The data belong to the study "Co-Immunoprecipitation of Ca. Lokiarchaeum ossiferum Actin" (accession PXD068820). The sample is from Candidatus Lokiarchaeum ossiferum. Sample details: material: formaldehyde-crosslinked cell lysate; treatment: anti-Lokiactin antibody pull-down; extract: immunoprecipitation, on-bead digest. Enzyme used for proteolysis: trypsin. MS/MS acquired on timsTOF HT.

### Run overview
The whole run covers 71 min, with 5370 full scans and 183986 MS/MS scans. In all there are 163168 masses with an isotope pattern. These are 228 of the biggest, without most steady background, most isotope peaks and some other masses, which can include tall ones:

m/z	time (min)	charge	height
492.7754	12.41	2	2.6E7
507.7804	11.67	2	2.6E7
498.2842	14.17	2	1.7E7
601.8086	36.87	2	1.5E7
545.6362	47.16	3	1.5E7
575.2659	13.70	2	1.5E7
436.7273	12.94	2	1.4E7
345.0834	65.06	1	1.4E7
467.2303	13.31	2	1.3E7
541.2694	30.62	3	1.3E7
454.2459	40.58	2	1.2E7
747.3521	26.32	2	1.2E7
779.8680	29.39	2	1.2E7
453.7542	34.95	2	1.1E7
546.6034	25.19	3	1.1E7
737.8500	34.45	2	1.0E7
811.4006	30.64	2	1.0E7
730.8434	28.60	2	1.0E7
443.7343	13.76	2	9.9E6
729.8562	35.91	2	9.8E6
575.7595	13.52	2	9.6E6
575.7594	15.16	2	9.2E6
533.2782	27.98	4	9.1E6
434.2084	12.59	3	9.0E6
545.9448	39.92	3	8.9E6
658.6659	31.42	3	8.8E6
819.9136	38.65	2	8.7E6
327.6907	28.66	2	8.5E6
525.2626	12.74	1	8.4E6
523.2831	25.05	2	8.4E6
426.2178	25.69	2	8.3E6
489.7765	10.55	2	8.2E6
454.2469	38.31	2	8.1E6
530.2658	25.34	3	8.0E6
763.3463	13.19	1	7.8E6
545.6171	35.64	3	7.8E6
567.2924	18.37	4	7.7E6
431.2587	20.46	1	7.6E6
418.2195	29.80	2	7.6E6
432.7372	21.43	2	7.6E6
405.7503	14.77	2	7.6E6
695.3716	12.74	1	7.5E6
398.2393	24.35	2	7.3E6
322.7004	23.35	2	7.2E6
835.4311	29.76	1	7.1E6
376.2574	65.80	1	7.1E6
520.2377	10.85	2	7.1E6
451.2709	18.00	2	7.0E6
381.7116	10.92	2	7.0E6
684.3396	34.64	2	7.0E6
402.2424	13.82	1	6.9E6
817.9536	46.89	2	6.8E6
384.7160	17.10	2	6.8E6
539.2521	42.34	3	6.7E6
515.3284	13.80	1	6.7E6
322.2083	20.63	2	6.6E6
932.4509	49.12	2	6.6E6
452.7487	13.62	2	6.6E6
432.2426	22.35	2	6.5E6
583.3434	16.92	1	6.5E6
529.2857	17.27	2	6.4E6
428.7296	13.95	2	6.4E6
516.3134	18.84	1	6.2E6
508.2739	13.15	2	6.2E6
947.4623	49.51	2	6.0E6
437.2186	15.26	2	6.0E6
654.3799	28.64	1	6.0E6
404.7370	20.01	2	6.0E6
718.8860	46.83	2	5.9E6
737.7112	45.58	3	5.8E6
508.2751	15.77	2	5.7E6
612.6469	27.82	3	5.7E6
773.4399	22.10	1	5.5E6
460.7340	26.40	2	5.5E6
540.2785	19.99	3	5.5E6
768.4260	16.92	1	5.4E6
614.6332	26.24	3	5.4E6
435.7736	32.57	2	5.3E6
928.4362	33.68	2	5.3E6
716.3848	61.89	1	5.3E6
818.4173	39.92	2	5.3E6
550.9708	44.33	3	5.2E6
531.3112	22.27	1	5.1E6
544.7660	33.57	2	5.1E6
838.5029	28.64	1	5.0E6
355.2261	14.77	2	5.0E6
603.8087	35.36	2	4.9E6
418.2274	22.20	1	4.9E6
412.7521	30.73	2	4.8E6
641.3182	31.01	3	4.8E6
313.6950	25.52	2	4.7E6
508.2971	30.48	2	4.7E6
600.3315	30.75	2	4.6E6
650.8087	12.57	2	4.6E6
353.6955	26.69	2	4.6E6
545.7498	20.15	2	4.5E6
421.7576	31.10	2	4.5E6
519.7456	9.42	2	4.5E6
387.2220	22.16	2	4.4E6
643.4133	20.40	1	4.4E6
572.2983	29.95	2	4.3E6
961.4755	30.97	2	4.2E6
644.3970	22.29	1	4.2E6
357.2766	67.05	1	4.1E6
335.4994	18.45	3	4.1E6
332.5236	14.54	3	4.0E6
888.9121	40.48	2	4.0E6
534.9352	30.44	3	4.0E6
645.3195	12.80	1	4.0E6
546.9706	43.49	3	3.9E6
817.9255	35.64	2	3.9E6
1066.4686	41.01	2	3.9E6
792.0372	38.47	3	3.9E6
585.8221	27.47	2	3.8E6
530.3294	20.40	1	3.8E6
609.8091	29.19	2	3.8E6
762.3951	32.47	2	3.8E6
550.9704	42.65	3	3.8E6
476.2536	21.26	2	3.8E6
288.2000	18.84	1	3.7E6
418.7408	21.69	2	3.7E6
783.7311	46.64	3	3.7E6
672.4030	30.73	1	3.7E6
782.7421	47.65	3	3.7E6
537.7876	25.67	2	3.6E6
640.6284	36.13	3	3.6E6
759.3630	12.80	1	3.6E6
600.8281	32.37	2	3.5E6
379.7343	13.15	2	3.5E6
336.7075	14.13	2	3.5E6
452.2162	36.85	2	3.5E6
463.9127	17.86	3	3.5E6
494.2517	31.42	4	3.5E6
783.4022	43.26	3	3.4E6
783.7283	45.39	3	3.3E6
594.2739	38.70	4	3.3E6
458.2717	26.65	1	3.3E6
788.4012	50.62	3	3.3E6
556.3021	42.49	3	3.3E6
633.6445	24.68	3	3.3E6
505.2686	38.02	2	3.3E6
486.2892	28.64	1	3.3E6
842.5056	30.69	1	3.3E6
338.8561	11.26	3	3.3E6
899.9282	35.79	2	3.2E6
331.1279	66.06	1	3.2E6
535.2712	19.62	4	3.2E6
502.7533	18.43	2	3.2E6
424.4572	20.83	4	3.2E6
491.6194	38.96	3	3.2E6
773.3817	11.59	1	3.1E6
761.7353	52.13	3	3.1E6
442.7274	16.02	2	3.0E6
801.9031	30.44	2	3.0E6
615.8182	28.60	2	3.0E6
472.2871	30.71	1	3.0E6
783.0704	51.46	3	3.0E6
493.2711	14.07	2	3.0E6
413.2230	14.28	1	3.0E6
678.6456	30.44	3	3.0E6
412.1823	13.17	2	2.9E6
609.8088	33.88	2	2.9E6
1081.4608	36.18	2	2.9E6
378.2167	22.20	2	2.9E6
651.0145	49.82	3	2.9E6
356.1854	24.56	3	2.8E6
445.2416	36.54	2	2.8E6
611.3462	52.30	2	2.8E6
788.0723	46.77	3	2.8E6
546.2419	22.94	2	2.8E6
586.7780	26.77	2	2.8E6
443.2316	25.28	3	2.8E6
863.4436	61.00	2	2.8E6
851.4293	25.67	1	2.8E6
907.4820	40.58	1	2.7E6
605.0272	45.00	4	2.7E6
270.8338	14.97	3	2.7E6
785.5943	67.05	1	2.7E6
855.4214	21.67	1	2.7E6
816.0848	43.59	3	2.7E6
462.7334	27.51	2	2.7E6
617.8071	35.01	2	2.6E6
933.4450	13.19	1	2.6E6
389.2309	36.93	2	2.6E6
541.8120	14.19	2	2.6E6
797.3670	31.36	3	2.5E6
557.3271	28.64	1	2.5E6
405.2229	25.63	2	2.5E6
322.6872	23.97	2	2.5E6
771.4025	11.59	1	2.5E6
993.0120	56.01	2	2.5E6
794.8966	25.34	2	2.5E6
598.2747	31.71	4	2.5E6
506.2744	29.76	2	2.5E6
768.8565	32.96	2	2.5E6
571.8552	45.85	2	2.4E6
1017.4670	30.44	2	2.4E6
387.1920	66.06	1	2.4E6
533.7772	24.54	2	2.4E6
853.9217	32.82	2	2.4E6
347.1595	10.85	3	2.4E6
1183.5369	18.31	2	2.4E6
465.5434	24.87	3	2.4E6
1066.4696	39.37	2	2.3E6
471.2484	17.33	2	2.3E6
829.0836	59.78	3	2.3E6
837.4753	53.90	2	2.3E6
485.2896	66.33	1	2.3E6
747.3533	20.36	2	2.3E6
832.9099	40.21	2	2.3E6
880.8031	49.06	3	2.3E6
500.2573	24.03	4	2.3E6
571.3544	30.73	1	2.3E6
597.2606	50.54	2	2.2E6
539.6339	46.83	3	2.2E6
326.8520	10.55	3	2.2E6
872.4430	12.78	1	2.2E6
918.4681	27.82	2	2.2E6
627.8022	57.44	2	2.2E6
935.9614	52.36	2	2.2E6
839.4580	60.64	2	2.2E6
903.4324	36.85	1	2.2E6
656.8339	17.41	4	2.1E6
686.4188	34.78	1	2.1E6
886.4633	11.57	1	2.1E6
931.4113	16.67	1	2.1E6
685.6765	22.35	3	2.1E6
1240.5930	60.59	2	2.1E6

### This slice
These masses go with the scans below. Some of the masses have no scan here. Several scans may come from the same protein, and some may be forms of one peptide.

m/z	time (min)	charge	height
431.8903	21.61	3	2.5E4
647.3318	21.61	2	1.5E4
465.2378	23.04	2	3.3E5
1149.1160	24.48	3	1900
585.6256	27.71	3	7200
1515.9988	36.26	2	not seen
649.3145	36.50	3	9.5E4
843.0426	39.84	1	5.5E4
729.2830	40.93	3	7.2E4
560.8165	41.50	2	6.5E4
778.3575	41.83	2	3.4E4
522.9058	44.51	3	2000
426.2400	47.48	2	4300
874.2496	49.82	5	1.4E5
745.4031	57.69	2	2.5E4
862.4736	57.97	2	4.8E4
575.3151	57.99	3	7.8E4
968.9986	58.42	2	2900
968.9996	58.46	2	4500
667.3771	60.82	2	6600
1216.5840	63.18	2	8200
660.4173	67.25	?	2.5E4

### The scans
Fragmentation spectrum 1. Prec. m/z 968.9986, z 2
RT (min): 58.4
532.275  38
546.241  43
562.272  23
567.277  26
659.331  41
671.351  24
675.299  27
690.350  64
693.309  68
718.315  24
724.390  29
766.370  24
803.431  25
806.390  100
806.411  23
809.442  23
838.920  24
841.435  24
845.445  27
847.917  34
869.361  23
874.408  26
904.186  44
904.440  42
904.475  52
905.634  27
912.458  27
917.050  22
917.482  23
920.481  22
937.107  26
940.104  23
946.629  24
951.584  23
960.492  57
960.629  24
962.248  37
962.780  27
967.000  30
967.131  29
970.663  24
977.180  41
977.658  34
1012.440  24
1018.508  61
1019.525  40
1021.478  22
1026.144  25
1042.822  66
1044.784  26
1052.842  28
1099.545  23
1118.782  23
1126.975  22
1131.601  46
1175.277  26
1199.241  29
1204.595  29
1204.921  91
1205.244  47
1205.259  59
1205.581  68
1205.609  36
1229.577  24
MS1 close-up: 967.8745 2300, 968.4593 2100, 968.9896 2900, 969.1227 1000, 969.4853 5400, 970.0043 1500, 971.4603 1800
Proposed sequence: IFTDSEILNTIGTEVER (confidence 0.99)
Fragment ions: y4 (532.275), y6 (690.350), y7 (803.431), y8 (904.475), y9 (1018.508), y10 (1131.601), y15²⁺ (838.920), y16²⁺ (912.458), b6 (693.309), b7 (806.390), b6-H2O (675.299), precursor-NH3²⁺ (960.492)

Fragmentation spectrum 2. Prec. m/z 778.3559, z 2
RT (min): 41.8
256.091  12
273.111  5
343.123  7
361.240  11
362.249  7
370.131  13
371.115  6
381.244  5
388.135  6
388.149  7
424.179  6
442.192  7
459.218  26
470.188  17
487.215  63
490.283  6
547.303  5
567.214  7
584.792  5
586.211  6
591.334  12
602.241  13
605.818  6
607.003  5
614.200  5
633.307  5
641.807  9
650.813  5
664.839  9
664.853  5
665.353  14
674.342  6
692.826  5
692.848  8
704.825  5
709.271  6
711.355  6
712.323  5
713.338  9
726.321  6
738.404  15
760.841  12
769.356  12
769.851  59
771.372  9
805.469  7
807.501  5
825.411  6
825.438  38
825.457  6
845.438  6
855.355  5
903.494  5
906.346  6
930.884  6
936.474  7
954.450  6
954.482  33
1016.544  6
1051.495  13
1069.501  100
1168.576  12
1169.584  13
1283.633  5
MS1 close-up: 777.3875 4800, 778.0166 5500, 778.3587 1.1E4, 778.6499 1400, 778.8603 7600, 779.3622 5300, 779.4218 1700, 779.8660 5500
Proposed sequence: DGTNVDESFTELTK (confidence 0.99)
Fragment ions: y3 (361.240), y4 (490.283), y5 (591.334), y6 (738.404), y7 (825.438), y8 (954.482), y9 (1069.501), y10 (1168.576), y10²⁺ (584.792), y11²⁺ (641.807), b4 (388.149), b5 (487.215), b6 (602.241), y8-H2O (936.474), y9-H2O (1051.495), y11-NH3²⁺ (633.307), y13-NH3²⁺ (712.323), b3-H2O (256.091), b4-H2O (370.131), b4-NH3 (371.115), b5-NH3 (470.188), a5 (459.218), precursor-H2O²⁺ (769.356), precursor-NH3²⁺ (769.851), y10 isotope (1169.584)

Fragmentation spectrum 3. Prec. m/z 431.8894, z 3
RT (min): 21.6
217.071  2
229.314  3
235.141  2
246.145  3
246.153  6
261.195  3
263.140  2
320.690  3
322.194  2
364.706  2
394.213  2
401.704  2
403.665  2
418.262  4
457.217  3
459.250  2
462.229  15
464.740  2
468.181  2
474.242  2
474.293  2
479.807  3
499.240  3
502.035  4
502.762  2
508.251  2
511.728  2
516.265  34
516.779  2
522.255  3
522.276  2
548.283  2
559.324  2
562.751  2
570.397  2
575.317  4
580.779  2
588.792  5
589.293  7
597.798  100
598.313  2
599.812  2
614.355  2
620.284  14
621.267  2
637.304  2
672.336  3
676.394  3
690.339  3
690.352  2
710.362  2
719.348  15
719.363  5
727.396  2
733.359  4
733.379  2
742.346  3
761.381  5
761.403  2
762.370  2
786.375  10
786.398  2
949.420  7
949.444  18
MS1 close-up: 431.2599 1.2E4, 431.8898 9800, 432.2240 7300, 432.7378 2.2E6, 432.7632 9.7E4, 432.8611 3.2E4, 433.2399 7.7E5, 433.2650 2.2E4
Proposed sequence: VYNRADITDAR (confidence 0.99)
Fragment ions: y2 (246.153), y4 (462.229), y5 (575.317), y6 (690.339), y7 (761.381), y8²⁺ (459.250), y9²⁺ (516.265), y10²⁺ (597.798), b2 (263.140), b6 (719.348), y6-H2O (672.336), y10-H2O²⁺ (588.792), y10-NH3²⁺ (589.293), a2 (235.141), int. NRAD (457.217)

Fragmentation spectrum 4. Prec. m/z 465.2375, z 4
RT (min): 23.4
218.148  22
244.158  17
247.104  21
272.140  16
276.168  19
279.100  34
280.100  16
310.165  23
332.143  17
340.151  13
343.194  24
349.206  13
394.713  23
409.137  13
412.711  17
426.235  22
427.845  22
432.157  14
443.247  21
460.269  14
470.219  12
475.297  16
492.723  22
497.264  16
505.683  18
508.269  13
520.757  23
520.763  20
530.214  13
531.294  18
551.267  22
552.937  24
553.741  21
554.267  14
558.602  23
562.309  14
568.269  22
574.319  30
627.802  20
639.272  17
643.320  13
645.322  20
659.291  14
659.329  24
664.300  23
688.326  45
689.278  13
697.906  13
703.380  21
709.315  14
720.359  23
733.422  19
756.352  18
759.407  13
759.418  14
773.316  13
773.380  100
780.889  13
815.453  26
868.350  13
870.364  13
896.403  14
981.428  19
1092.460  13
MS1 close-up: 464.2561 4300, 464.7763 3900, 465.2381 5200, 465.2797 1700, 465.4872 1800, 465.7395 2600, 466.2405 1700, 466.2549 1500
Proposed sequence: no peptide assigned

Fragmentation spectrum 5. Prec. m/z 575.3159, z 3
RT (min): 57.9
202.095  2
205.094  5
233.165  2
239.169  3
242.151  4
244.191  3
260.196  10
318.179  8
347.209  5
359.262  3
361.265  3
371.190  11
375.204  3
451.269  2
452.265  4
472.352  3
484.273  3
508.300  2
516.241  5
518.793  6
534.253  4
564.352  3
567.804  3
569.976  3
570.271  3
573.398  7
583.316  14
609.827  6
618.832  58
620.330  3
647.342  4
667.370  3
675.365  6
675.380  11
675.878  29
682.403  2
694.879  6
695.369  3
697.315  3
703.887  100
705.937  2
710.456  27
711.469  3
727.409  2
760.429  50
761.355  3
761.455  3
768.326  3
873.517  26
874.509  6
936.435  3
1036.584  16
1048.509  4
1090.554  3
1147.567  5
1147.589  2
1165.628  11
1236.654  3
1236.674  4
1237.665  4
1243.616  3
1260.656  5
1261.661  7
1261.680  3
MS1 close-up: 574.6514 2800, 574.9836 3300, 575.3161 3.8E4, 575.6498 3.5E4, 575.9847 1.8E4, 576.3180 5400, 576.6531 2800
Proposed sequence: GFLGLAEYYHTIVLK (confidence 0.99)
Fragment ions: y2 (260.196), y3 (359.262), y4 (472.352), y5 (573.398), y6 (710.456), y7 (873.517), y8 (1036.584), y8²⁺ (518.793), y9 (1165.628), y9²⁺ (583.316), y10 (1236.654), y10²⁺ (618.832), y11²⁺ (675.380), y12²⁺ (703.887), y13²⁺ (760.429), b2 (205.094), b3 (318.179), b4 (375.204), y10-H2O²⁺ (609.827), y12-H2O²⁺ (694.879), y12-NH3²⁺ (695.369), a4 (347.209), int. GLA (242.151), int. GLAE (371.190), int. HTIV (451.269), y10 isotope (1237.665)

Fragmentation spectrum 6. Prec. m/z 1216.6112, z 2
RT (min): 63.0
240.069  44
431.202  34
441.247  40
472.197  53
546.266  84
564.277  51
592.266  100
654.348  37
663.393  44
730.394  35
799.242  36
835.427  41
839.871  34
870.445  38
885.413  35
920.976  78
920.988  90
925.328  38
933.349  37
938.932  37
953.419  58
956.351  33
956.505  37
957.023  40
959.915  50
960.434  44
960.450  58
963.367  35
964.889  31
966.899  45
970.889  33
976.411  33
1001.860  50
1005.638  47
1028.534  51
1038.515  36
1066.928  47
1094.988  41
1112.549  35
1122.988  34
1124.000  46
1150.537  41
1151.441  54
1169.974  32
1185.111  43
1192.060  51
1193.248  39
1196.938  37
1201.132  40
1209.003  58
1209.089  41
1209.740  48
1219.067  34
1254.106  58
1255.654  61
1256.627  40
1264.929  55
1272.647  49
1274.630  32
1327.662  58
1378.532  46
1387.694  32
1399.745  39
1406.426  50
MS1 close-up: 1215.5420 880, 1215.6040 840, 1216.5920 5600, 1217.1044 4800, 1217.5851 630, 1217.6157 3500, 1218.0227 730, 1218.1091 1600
Proposed sequence: EVEYAPGQIATLSIWDIGGQER (confidence 0.60) or another sequence or form (confidence 0.40)
Fragment ions: y5 (546.266), y8 (960.450), y17²⁺ (920.976), y18²⁺ (956.505), b5 (592.266), b12 (1272.647), y11-H2O (1255.654), y11-NH3 (1256.627), y15-NH3²⁺ (835.427)

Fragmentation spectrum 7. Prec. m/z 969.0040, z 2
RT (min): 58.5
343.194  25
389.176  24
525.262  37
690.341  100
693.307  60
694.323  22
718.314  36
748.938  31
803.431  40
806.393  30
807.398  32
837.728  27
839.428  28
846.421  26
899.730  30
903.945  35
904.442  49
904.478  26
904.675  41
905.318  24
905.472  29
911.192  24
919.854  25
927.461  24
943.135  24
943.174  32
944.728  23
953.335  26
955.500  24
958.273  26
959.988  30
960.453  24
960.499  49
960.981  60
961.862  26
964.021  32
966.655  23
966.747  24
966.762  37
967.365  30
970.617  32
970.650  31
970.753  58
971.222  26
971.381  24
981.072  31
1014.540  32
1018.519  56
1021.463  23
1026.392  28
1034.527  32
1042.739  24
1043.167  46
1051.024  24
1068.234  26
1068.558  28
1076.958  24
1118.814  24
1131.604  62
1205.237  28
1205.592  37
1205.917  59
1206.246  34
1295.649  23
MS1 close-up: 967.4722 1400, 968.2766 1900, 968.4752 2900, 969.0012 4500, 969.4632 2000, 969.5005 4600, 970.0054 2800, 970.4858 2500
The same precursor as scan 1 and at about the same time. Recurring here: that scan's b6, b7, y6, y7, y8, y9 and y10.
Proposed sequence: IFTDSEILNTIGTEVER (confidence 0.90)
Fragment ions: y6 (690.341), y7 (803.431), y8 (904.478), y9 (1018.519), y10 (1131.604), b6 (693.307), b7 (806.393), y16-NH3²⁺ (903.945), precursor-H2O²⁺ (959.988), precursor-NH3²⁺ (960.499), y16-NH3²⁺ isotope (904.442)

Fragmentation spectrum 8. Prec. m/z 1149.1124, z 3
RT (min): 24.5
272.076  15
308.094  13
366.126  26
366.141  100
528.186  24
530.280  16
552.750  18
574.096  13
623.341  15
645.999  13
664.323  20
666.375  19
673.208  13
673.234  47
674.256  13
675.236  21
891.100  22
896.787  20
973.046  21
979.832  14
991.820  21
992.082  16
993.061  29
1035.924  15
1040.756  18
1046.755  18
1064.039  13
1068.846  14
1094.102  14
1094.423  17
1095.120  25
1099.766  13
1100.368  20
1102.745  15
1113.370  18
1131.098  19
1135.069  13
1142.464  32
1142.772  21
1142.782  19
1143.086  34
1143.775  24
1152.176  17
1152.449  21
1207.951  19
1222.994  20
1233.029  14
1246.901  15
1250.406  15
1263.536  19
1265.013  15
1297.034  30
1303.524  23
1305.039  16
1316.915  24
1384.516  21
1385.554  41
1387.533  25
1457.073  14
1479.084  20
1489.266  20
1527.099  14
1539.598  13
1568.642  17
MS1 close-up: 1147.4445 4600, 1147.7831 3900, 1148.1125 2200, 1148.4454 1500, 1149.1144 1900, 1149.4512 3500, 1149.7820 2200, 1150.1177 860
Proposed sequence: no reliable match

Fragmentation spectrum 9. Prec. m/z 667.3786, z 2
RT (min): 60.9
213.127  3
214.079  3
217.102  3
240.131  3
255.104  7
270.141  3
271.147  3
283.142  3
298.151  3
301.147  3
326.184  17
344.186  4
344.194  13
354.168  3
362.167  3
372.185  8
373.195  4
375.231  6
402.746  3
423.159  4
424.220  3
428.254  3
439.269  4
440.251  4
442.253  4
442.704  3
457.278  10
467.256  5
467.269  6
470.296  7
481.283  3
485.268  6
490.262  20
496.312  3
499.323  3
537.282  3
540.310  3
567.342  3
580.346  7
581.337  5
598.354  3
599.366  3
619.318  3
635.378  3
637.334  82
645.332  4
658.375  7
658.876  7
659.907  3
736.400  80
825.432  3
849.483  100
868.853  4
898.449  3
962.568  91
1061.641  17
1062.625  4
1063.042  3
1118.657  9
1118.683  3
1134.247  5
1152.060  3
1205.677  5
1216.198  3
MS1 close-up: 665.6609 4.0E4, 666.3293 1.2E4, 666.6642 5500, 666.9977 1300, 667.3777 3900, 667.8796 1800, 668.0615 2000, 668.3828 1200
Proposed sequence: GASGVLLVFDLSR (confidence 0.99)
Fragment ions: y3 (375.231), y4 (490.262), y5 (637.334), y6 (736.400), y7 (849.483), y8 (962.568), y9 (1061.641), y10 (1118.657), y11 (1205.677), b5 (372.185), b6 (485.268), b7 (598.354), y5-H2O (619.318), b4-H2O (255.104), b6-H2O (467.256), b7-H2O (580.346), a5 (344.194), a6 (457.278), precursor-H2O²⁺ (658.375), precursor-NH3²⁺ (658.876)

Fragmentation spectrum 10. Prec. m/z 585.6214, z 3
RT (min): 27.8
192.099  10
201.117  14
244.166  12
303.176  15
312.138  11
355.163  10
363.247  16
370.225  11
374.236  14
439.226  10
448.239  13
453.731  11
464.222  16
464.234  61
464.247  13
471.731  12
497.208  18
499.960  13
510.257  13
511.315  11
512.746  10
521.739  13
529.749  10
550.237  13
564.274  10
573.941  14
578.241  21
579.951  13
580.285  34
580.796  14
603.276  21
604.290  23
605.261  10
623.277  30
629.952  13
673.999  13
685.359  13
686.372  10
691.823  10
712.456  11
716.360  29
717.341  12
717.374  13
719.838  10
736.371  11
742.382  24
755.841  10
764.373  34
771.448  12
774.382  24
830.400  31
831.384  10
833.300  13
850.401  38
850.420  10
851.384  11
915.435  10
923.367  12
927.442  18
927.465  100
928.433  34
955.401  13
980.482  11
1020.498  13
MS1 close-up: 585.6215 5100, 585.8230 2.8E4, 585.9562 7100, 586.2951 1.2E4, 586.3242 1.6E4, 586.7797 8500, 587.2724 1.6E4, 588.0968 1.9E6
Proposed sequence: DLADHAINYGSSHQVK (confidence 0.90)
Fragment ions: y3 (374.236), y6 (685.359), y7 (742.382), y9²⁺ (510.257), b6 (623.277), b6²⁺ (312.138), b7 (736.371), b8 (850.401), y13-NH3²⁺ (719.838), b6-H2O (605.261), precursor-NH3³⁺ (579.951)

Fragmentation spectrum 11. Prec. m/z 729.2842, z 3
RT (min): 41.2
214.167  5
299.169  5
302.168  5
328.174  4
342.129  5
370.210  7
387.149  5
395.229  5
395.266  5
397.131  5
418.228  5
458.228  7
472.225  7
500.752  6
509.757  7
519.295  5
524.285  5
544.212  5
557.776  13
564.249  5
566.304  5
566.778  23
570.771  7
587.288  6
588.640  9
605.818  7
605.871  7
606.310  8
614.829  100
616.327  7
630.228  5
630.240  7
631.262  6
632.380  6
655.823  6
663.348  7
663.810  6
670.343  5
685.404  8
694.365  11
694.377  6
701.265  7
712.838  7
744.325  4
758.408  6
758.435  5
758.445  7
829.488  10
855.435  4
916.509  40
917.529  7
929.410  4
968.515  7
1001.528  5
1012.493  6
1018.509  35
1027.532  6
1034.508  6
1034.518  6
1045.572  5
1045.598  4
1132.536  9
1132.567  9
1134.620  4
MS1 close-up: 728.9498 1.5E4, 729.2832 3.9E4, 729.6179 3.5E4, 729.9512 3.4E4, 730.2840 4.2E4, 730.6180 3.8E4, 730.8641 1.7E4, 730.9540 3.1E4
Proposed sequence: unidentified

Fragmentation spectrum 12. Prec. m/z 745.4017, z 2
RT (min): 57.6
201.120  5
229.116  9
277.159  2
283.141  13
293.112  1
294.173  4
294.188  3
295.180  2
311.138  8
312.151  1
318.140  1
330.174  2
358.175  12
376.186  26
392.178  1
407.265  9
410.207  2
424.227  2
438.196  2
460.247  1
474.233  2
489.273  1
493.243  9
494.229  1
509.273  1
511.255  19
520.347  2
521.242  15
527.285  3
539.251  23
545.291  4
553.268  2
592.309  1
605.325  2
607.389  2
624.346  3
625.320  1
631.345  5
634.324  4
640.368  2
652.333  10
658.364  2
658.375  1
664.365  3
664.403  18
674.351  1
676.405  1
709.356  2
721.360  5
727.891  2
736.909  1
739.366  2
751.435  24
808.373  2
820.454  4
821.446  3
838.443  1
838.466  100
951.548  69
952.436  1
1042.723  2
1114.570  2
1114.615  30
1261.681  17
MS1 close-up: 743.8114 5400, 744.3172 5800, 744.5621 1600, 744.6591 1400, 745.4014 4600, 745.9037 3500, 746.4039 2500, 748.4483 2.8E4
Proposed sequence: EVFYISSGSILFK (confidence 0.99)
Fragment ions: y3 (407.265), y4 (520.347), y6 (664.403), y7 (751.435), y8 (838.466), y9 (951.548), y10 (1114.615), y11 (1261.681), y11²⁺ (631.345), b2 (229.116), b3 (376.186), b4 (539.251), b5 (652.333), b6 (739.366), y8-H2O (820.454), y8-NH3 (821.446), b3-H2O (358.175), b4-H2O (521.242), b5-H2O (634.324), b6-H2O (721.360), b9-H2O (952.436), a4 (511.255), int. FY (311.138), int. VFY (410.207), int. FYI (424.227)

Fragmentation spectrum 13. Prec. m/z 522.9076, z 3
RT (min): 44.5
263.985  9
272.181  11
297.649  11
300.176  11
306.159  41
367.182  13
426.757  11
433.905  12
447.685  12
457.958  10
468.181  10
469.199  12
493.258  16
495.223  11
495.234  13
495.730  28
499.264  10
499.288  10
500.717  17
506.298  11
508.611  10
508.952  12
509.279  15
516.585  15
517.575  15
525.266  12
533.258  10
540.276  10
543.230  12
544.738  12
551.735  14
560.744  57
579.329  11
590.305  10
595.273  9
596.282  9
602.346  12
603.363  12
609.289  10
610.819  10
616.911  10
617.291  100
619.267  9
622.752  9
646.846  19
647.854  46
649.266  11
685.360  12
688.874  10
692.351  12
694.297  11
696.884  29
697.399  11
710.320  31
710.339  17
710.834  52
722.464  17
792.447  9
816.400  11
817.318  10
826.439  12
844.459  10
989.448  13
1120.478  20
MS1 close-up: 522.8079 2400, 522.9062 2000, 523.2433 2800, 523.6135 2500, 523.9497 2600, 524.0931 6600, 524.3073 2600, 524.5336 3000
Proposed sequence: FWIMHDTNFGNGK (confidence 0.90)
Fragment ions: y9 (989.448), y9²⁺ (495.223), y10 (1120.478), y10²⁺ (560.744), y11²⁺ (617.291), y12²⁺ (710.320), y10-H2O²⁺ (551.735), a2 (306.159), int. HDTN (468.181)

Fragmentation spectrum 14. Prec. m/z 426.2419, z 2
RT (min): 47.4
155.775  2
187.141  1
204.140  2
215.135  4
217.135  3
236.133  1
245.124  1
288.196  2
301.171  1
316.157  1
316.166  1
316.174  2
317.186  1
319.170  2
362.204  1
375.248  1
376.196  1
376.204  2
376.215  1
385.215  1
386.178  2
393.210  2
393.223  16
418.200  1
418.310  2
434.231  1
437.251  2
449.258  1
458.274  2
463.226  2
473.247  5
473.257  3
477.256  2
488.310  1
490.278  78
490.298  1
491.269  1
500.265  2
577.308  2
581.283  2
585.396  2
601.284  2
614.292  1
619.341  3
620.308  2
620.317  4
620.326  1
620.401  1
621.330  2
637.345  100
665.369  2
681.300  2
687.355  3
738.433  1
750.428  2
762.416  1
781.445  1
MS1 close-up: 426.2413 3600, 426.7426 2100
Proposed sequence: unidentified

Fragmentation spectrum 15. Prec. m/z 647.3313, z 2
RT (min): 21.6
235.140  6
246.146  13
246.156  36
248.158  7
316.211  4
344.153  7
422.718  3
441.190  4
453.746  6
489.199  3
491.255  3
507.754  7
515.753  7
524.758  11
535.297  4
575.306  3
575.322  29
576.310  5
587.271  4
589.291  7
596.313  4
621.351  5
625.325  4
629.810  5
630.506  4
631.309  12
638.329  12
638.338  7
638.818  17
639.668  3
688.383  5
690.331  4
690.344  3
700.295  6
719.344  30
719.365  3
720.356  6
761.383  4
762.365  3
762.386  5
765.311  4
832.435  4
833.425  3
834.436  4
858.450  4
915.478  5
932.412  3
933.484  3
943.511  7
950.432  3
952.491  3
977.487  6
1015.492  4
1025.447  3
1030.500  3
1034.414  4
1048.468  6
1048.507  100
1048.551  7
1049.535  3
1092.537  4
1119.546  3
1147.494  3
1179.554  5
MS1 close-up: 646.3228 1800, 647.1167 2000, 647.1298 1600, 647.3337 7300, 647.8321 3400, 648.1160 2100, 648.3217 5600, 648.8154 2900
Same neutral mass as scan 3, in a different charge state and at about the same time. Shared peaks include that scan's b6, y2, y5, y6 and y7.
Proposed sequence: VYNRADITDAR (confidence 0.99)
Fragment ions: y2 (246.156), y5 (575.322), y6 (690.344), y7 (761.383), b6 (719.344), b7 (832.435), b8 (933.484), b9 (1048.507), b9²⁺ (524.758), b10 (1119.546), y3-NH3 (344.153), y9-NH3²⁺ (507.754), y10-NH3²⁺ (589.291), b8-H2O (915.478), b9-H2O (1030.500), b9-H2O²⁺ (515.753), precursor-H2O²⁺ (638.329), precursor-NH3²⁺ (638.818)

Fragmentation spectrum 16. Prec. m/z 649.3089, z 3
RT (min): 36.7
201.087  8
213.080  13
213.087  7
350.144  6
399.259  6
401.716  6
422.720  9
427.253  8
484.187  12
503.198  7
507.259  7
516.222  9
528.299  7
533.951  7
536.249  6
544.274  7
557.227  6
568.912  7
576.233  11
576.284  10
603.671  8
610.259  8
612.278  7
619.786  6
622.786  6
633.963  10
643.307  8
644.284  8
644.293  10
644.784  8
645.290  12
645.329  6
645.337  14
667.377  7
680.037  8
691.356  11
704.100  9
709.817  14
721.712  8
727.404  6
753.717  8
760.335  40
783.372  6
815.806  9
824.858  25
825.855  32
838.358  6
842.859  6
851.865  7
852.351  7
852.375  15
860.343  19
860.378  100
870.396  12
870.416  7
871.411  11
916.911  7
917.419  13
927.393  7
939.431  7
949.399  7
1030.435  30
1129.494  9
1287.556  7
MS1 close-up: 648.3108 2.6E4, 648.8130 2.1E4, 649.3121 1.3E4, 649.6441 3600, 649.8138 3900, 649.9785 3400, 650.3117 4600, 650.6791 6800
Proposed sequence: LLAETMSAVC(+57.02)SENHEVR (confidence 0.99)
Fragment ions: y6 (783.372), y7 (870.416), y8 (1030.435), y9 (1129.494), y11 (1287.556), y11²⁺ (644.293), y12²⁺ (709.817), y13²⁺ (760.335), y14²⁺ (824.858), y15²⁺ (860.378), y16²⁺ (916.911), b4 (427.253), b5 (528.299), y15-NH3²⁺ (851.865), a4 (399.259), precursor-H2O³⁺ (643.307), y16²⁺ isotope (917.419)

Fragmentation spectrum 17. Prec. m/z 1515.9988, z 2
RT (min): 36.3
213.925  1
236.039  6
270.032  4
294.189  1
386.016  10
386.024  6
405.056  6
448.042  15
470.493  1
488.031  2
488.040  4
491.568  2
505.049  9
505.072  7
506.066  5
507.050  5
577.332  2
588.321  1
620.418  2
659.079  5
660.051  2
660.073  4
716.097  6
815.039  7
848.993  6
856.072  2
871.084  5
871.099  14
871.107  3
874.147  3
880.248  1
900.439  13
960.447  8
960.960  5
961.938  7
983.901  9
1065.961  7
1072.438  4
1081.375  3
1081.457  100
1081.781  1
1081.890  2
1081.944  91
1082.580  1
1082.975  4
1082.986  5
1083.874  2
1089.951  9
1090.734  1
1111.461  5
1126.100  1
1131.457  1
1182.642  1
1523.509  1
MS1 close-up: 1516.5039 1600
Proposed sequence: not identified

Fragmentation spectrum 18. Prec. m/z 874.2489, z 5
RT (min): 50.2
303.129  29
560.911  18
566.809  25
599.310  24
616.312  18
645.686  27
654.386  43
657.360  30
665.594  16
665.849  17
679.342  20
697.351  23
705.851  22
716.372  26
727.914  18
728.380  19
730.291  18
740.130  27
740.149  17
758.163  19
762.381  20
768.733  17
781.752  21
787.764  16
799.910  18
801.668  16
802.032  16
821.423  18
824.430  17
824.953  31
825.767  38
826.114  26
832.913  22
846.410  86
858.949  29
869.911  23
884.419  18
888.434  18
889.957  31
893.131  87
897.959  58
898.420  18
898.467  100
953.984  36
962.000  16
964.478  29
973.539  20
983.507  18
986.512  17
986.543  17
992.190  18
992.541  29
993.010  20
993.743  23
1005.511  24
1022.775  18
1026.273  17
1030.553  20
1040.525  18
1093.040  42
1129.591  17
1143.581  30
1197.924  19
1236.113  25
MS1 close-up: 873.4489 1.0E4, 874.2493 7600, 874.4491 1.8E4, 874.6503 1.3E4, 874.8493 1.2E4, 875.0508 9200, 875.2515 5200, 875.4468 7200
Proposed sequence: no confident match

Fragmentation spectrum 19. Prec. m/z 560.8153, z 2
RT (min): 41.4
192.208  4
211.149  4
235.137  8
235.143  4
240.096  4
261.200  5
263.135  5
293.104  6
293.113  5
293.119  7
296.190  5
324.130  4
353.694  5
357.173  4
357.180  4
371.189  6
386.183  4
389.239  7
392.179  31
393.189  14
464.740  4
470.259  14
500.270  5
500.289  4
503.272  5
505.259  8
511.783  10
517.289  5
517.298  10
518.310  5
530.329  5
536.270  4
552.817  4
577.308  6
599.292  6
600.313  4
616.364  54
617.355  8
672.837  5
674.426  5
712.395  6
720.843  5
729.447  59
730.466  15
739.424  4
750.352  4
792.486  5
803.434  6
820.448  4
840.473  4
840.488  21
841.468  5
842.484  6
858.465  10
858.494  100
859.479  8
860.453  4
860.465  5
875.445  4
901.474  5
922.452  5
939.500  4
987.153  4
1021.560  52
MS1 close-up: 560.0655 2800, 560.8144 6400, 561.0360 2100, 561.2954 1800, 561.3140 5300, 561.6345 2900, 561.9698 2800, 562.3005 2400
Proposed sequence: VYEIVQELK (confidence 0.99)
Fragment ions: y3 (389.239), y4 (517.298), y5 (616.364), y6 (729.447), y7 (858.494), y8 (1021.560), b2 (263.135), b3 (392.179), b4 (505.259), y4-NH3 (500.270), y7-H2O (840.488), y7-NH3 (841.468), a2 (235.143), int. YE (293.113), int. VQE (357.173), int. QEL (371.189), int. EIVQ (470.259)

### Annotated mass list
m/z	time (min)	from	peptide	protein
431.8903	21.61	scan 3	VYNRADITDAR	Uncharacterized protein (A0ABY6HL61)
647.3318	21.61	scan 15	VYNRADITDAR	Uncharacterized protein (A0ABY6HL61)
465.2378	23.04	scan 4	unknown	-
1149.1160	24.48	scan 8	unknown	-
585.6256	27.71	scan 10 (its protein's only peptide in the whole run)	DLADHAINYGSSHQVK	TldD/PmbA family protein (A0ABY6HWU0) (rests on one peptide)
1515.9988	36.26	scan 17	unknown	-
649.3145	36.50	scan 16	LLAETMSAVC(+57.02)SENHEVR	Flavodoxin-like domain-containing protein (A0ABY6I0I4)
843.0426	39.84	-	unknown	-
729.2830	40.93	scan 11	unknown	-
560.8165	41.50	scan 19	VYEIVQELK	Uncharacterized protein (A0ABY6HL61)
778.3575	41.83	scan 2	DGTNVDESFTELTK	GTP-binding protein (A0ABY6HXM2)
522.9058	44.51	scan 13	FWIMHDTNFGNGK	Flavodoxin-like domain-containing protein (A0ABY6I0I4)
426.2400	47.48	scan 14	unknown	-
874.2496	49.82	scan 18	unknown	-
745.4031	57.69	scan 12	EVFYISSGSILFK	Uncharacterized protein (A0ABY6HL61)
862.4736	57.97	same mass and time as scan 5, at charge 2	GFLGLAEYYHTIVLK	Uncharacterized protein (A0ABY6HL61)
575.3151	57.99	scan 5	GFLGLAEYYHTIVLK	Uncharacterized protein (A0ABY6HL61)
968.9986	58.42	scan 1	IFTDSEILNTIGTEVER	DDH domain-containing protein (A0ABY6HJR6)
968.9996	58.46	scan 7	IFTDSEILNTIGTEVER	DDH domain-containing protein (A0ABY6HJR6)
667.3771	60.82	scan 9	GASGVLLVFDLSR	GTP-binding protein (A0ABY6HXM2)
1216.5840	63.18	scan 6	EVEYAPGQIATLSIWDIGGQER (uncertain)	GTP-binding protein (A0ABY6HXM2), if the peptide is right
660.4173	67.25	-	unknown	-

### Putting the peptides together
- Scans 2 and 9: 2 peptides of GTP-binding protein (NEF87_004396, A0ABY6HXM2). These scans cover residues 78-90 and 153-166 of its 175 residues. Scan 6 may belong here too.
- Scans 3, 5, 12, 15 and 19: 4 peptides of Uncharacterized protein (NEF87_000420, A0ABY6HL61). These scans cover residues 11-19, 27-37, 55-69 and 72-84 of its 88 residues.
- Scans 13 and 16: 2 peptides of Flavodoxin-like domain-containing protein (NEF87_004382, A0ABY6I0I4). These scans cover residues 3-32 of its 159 residues.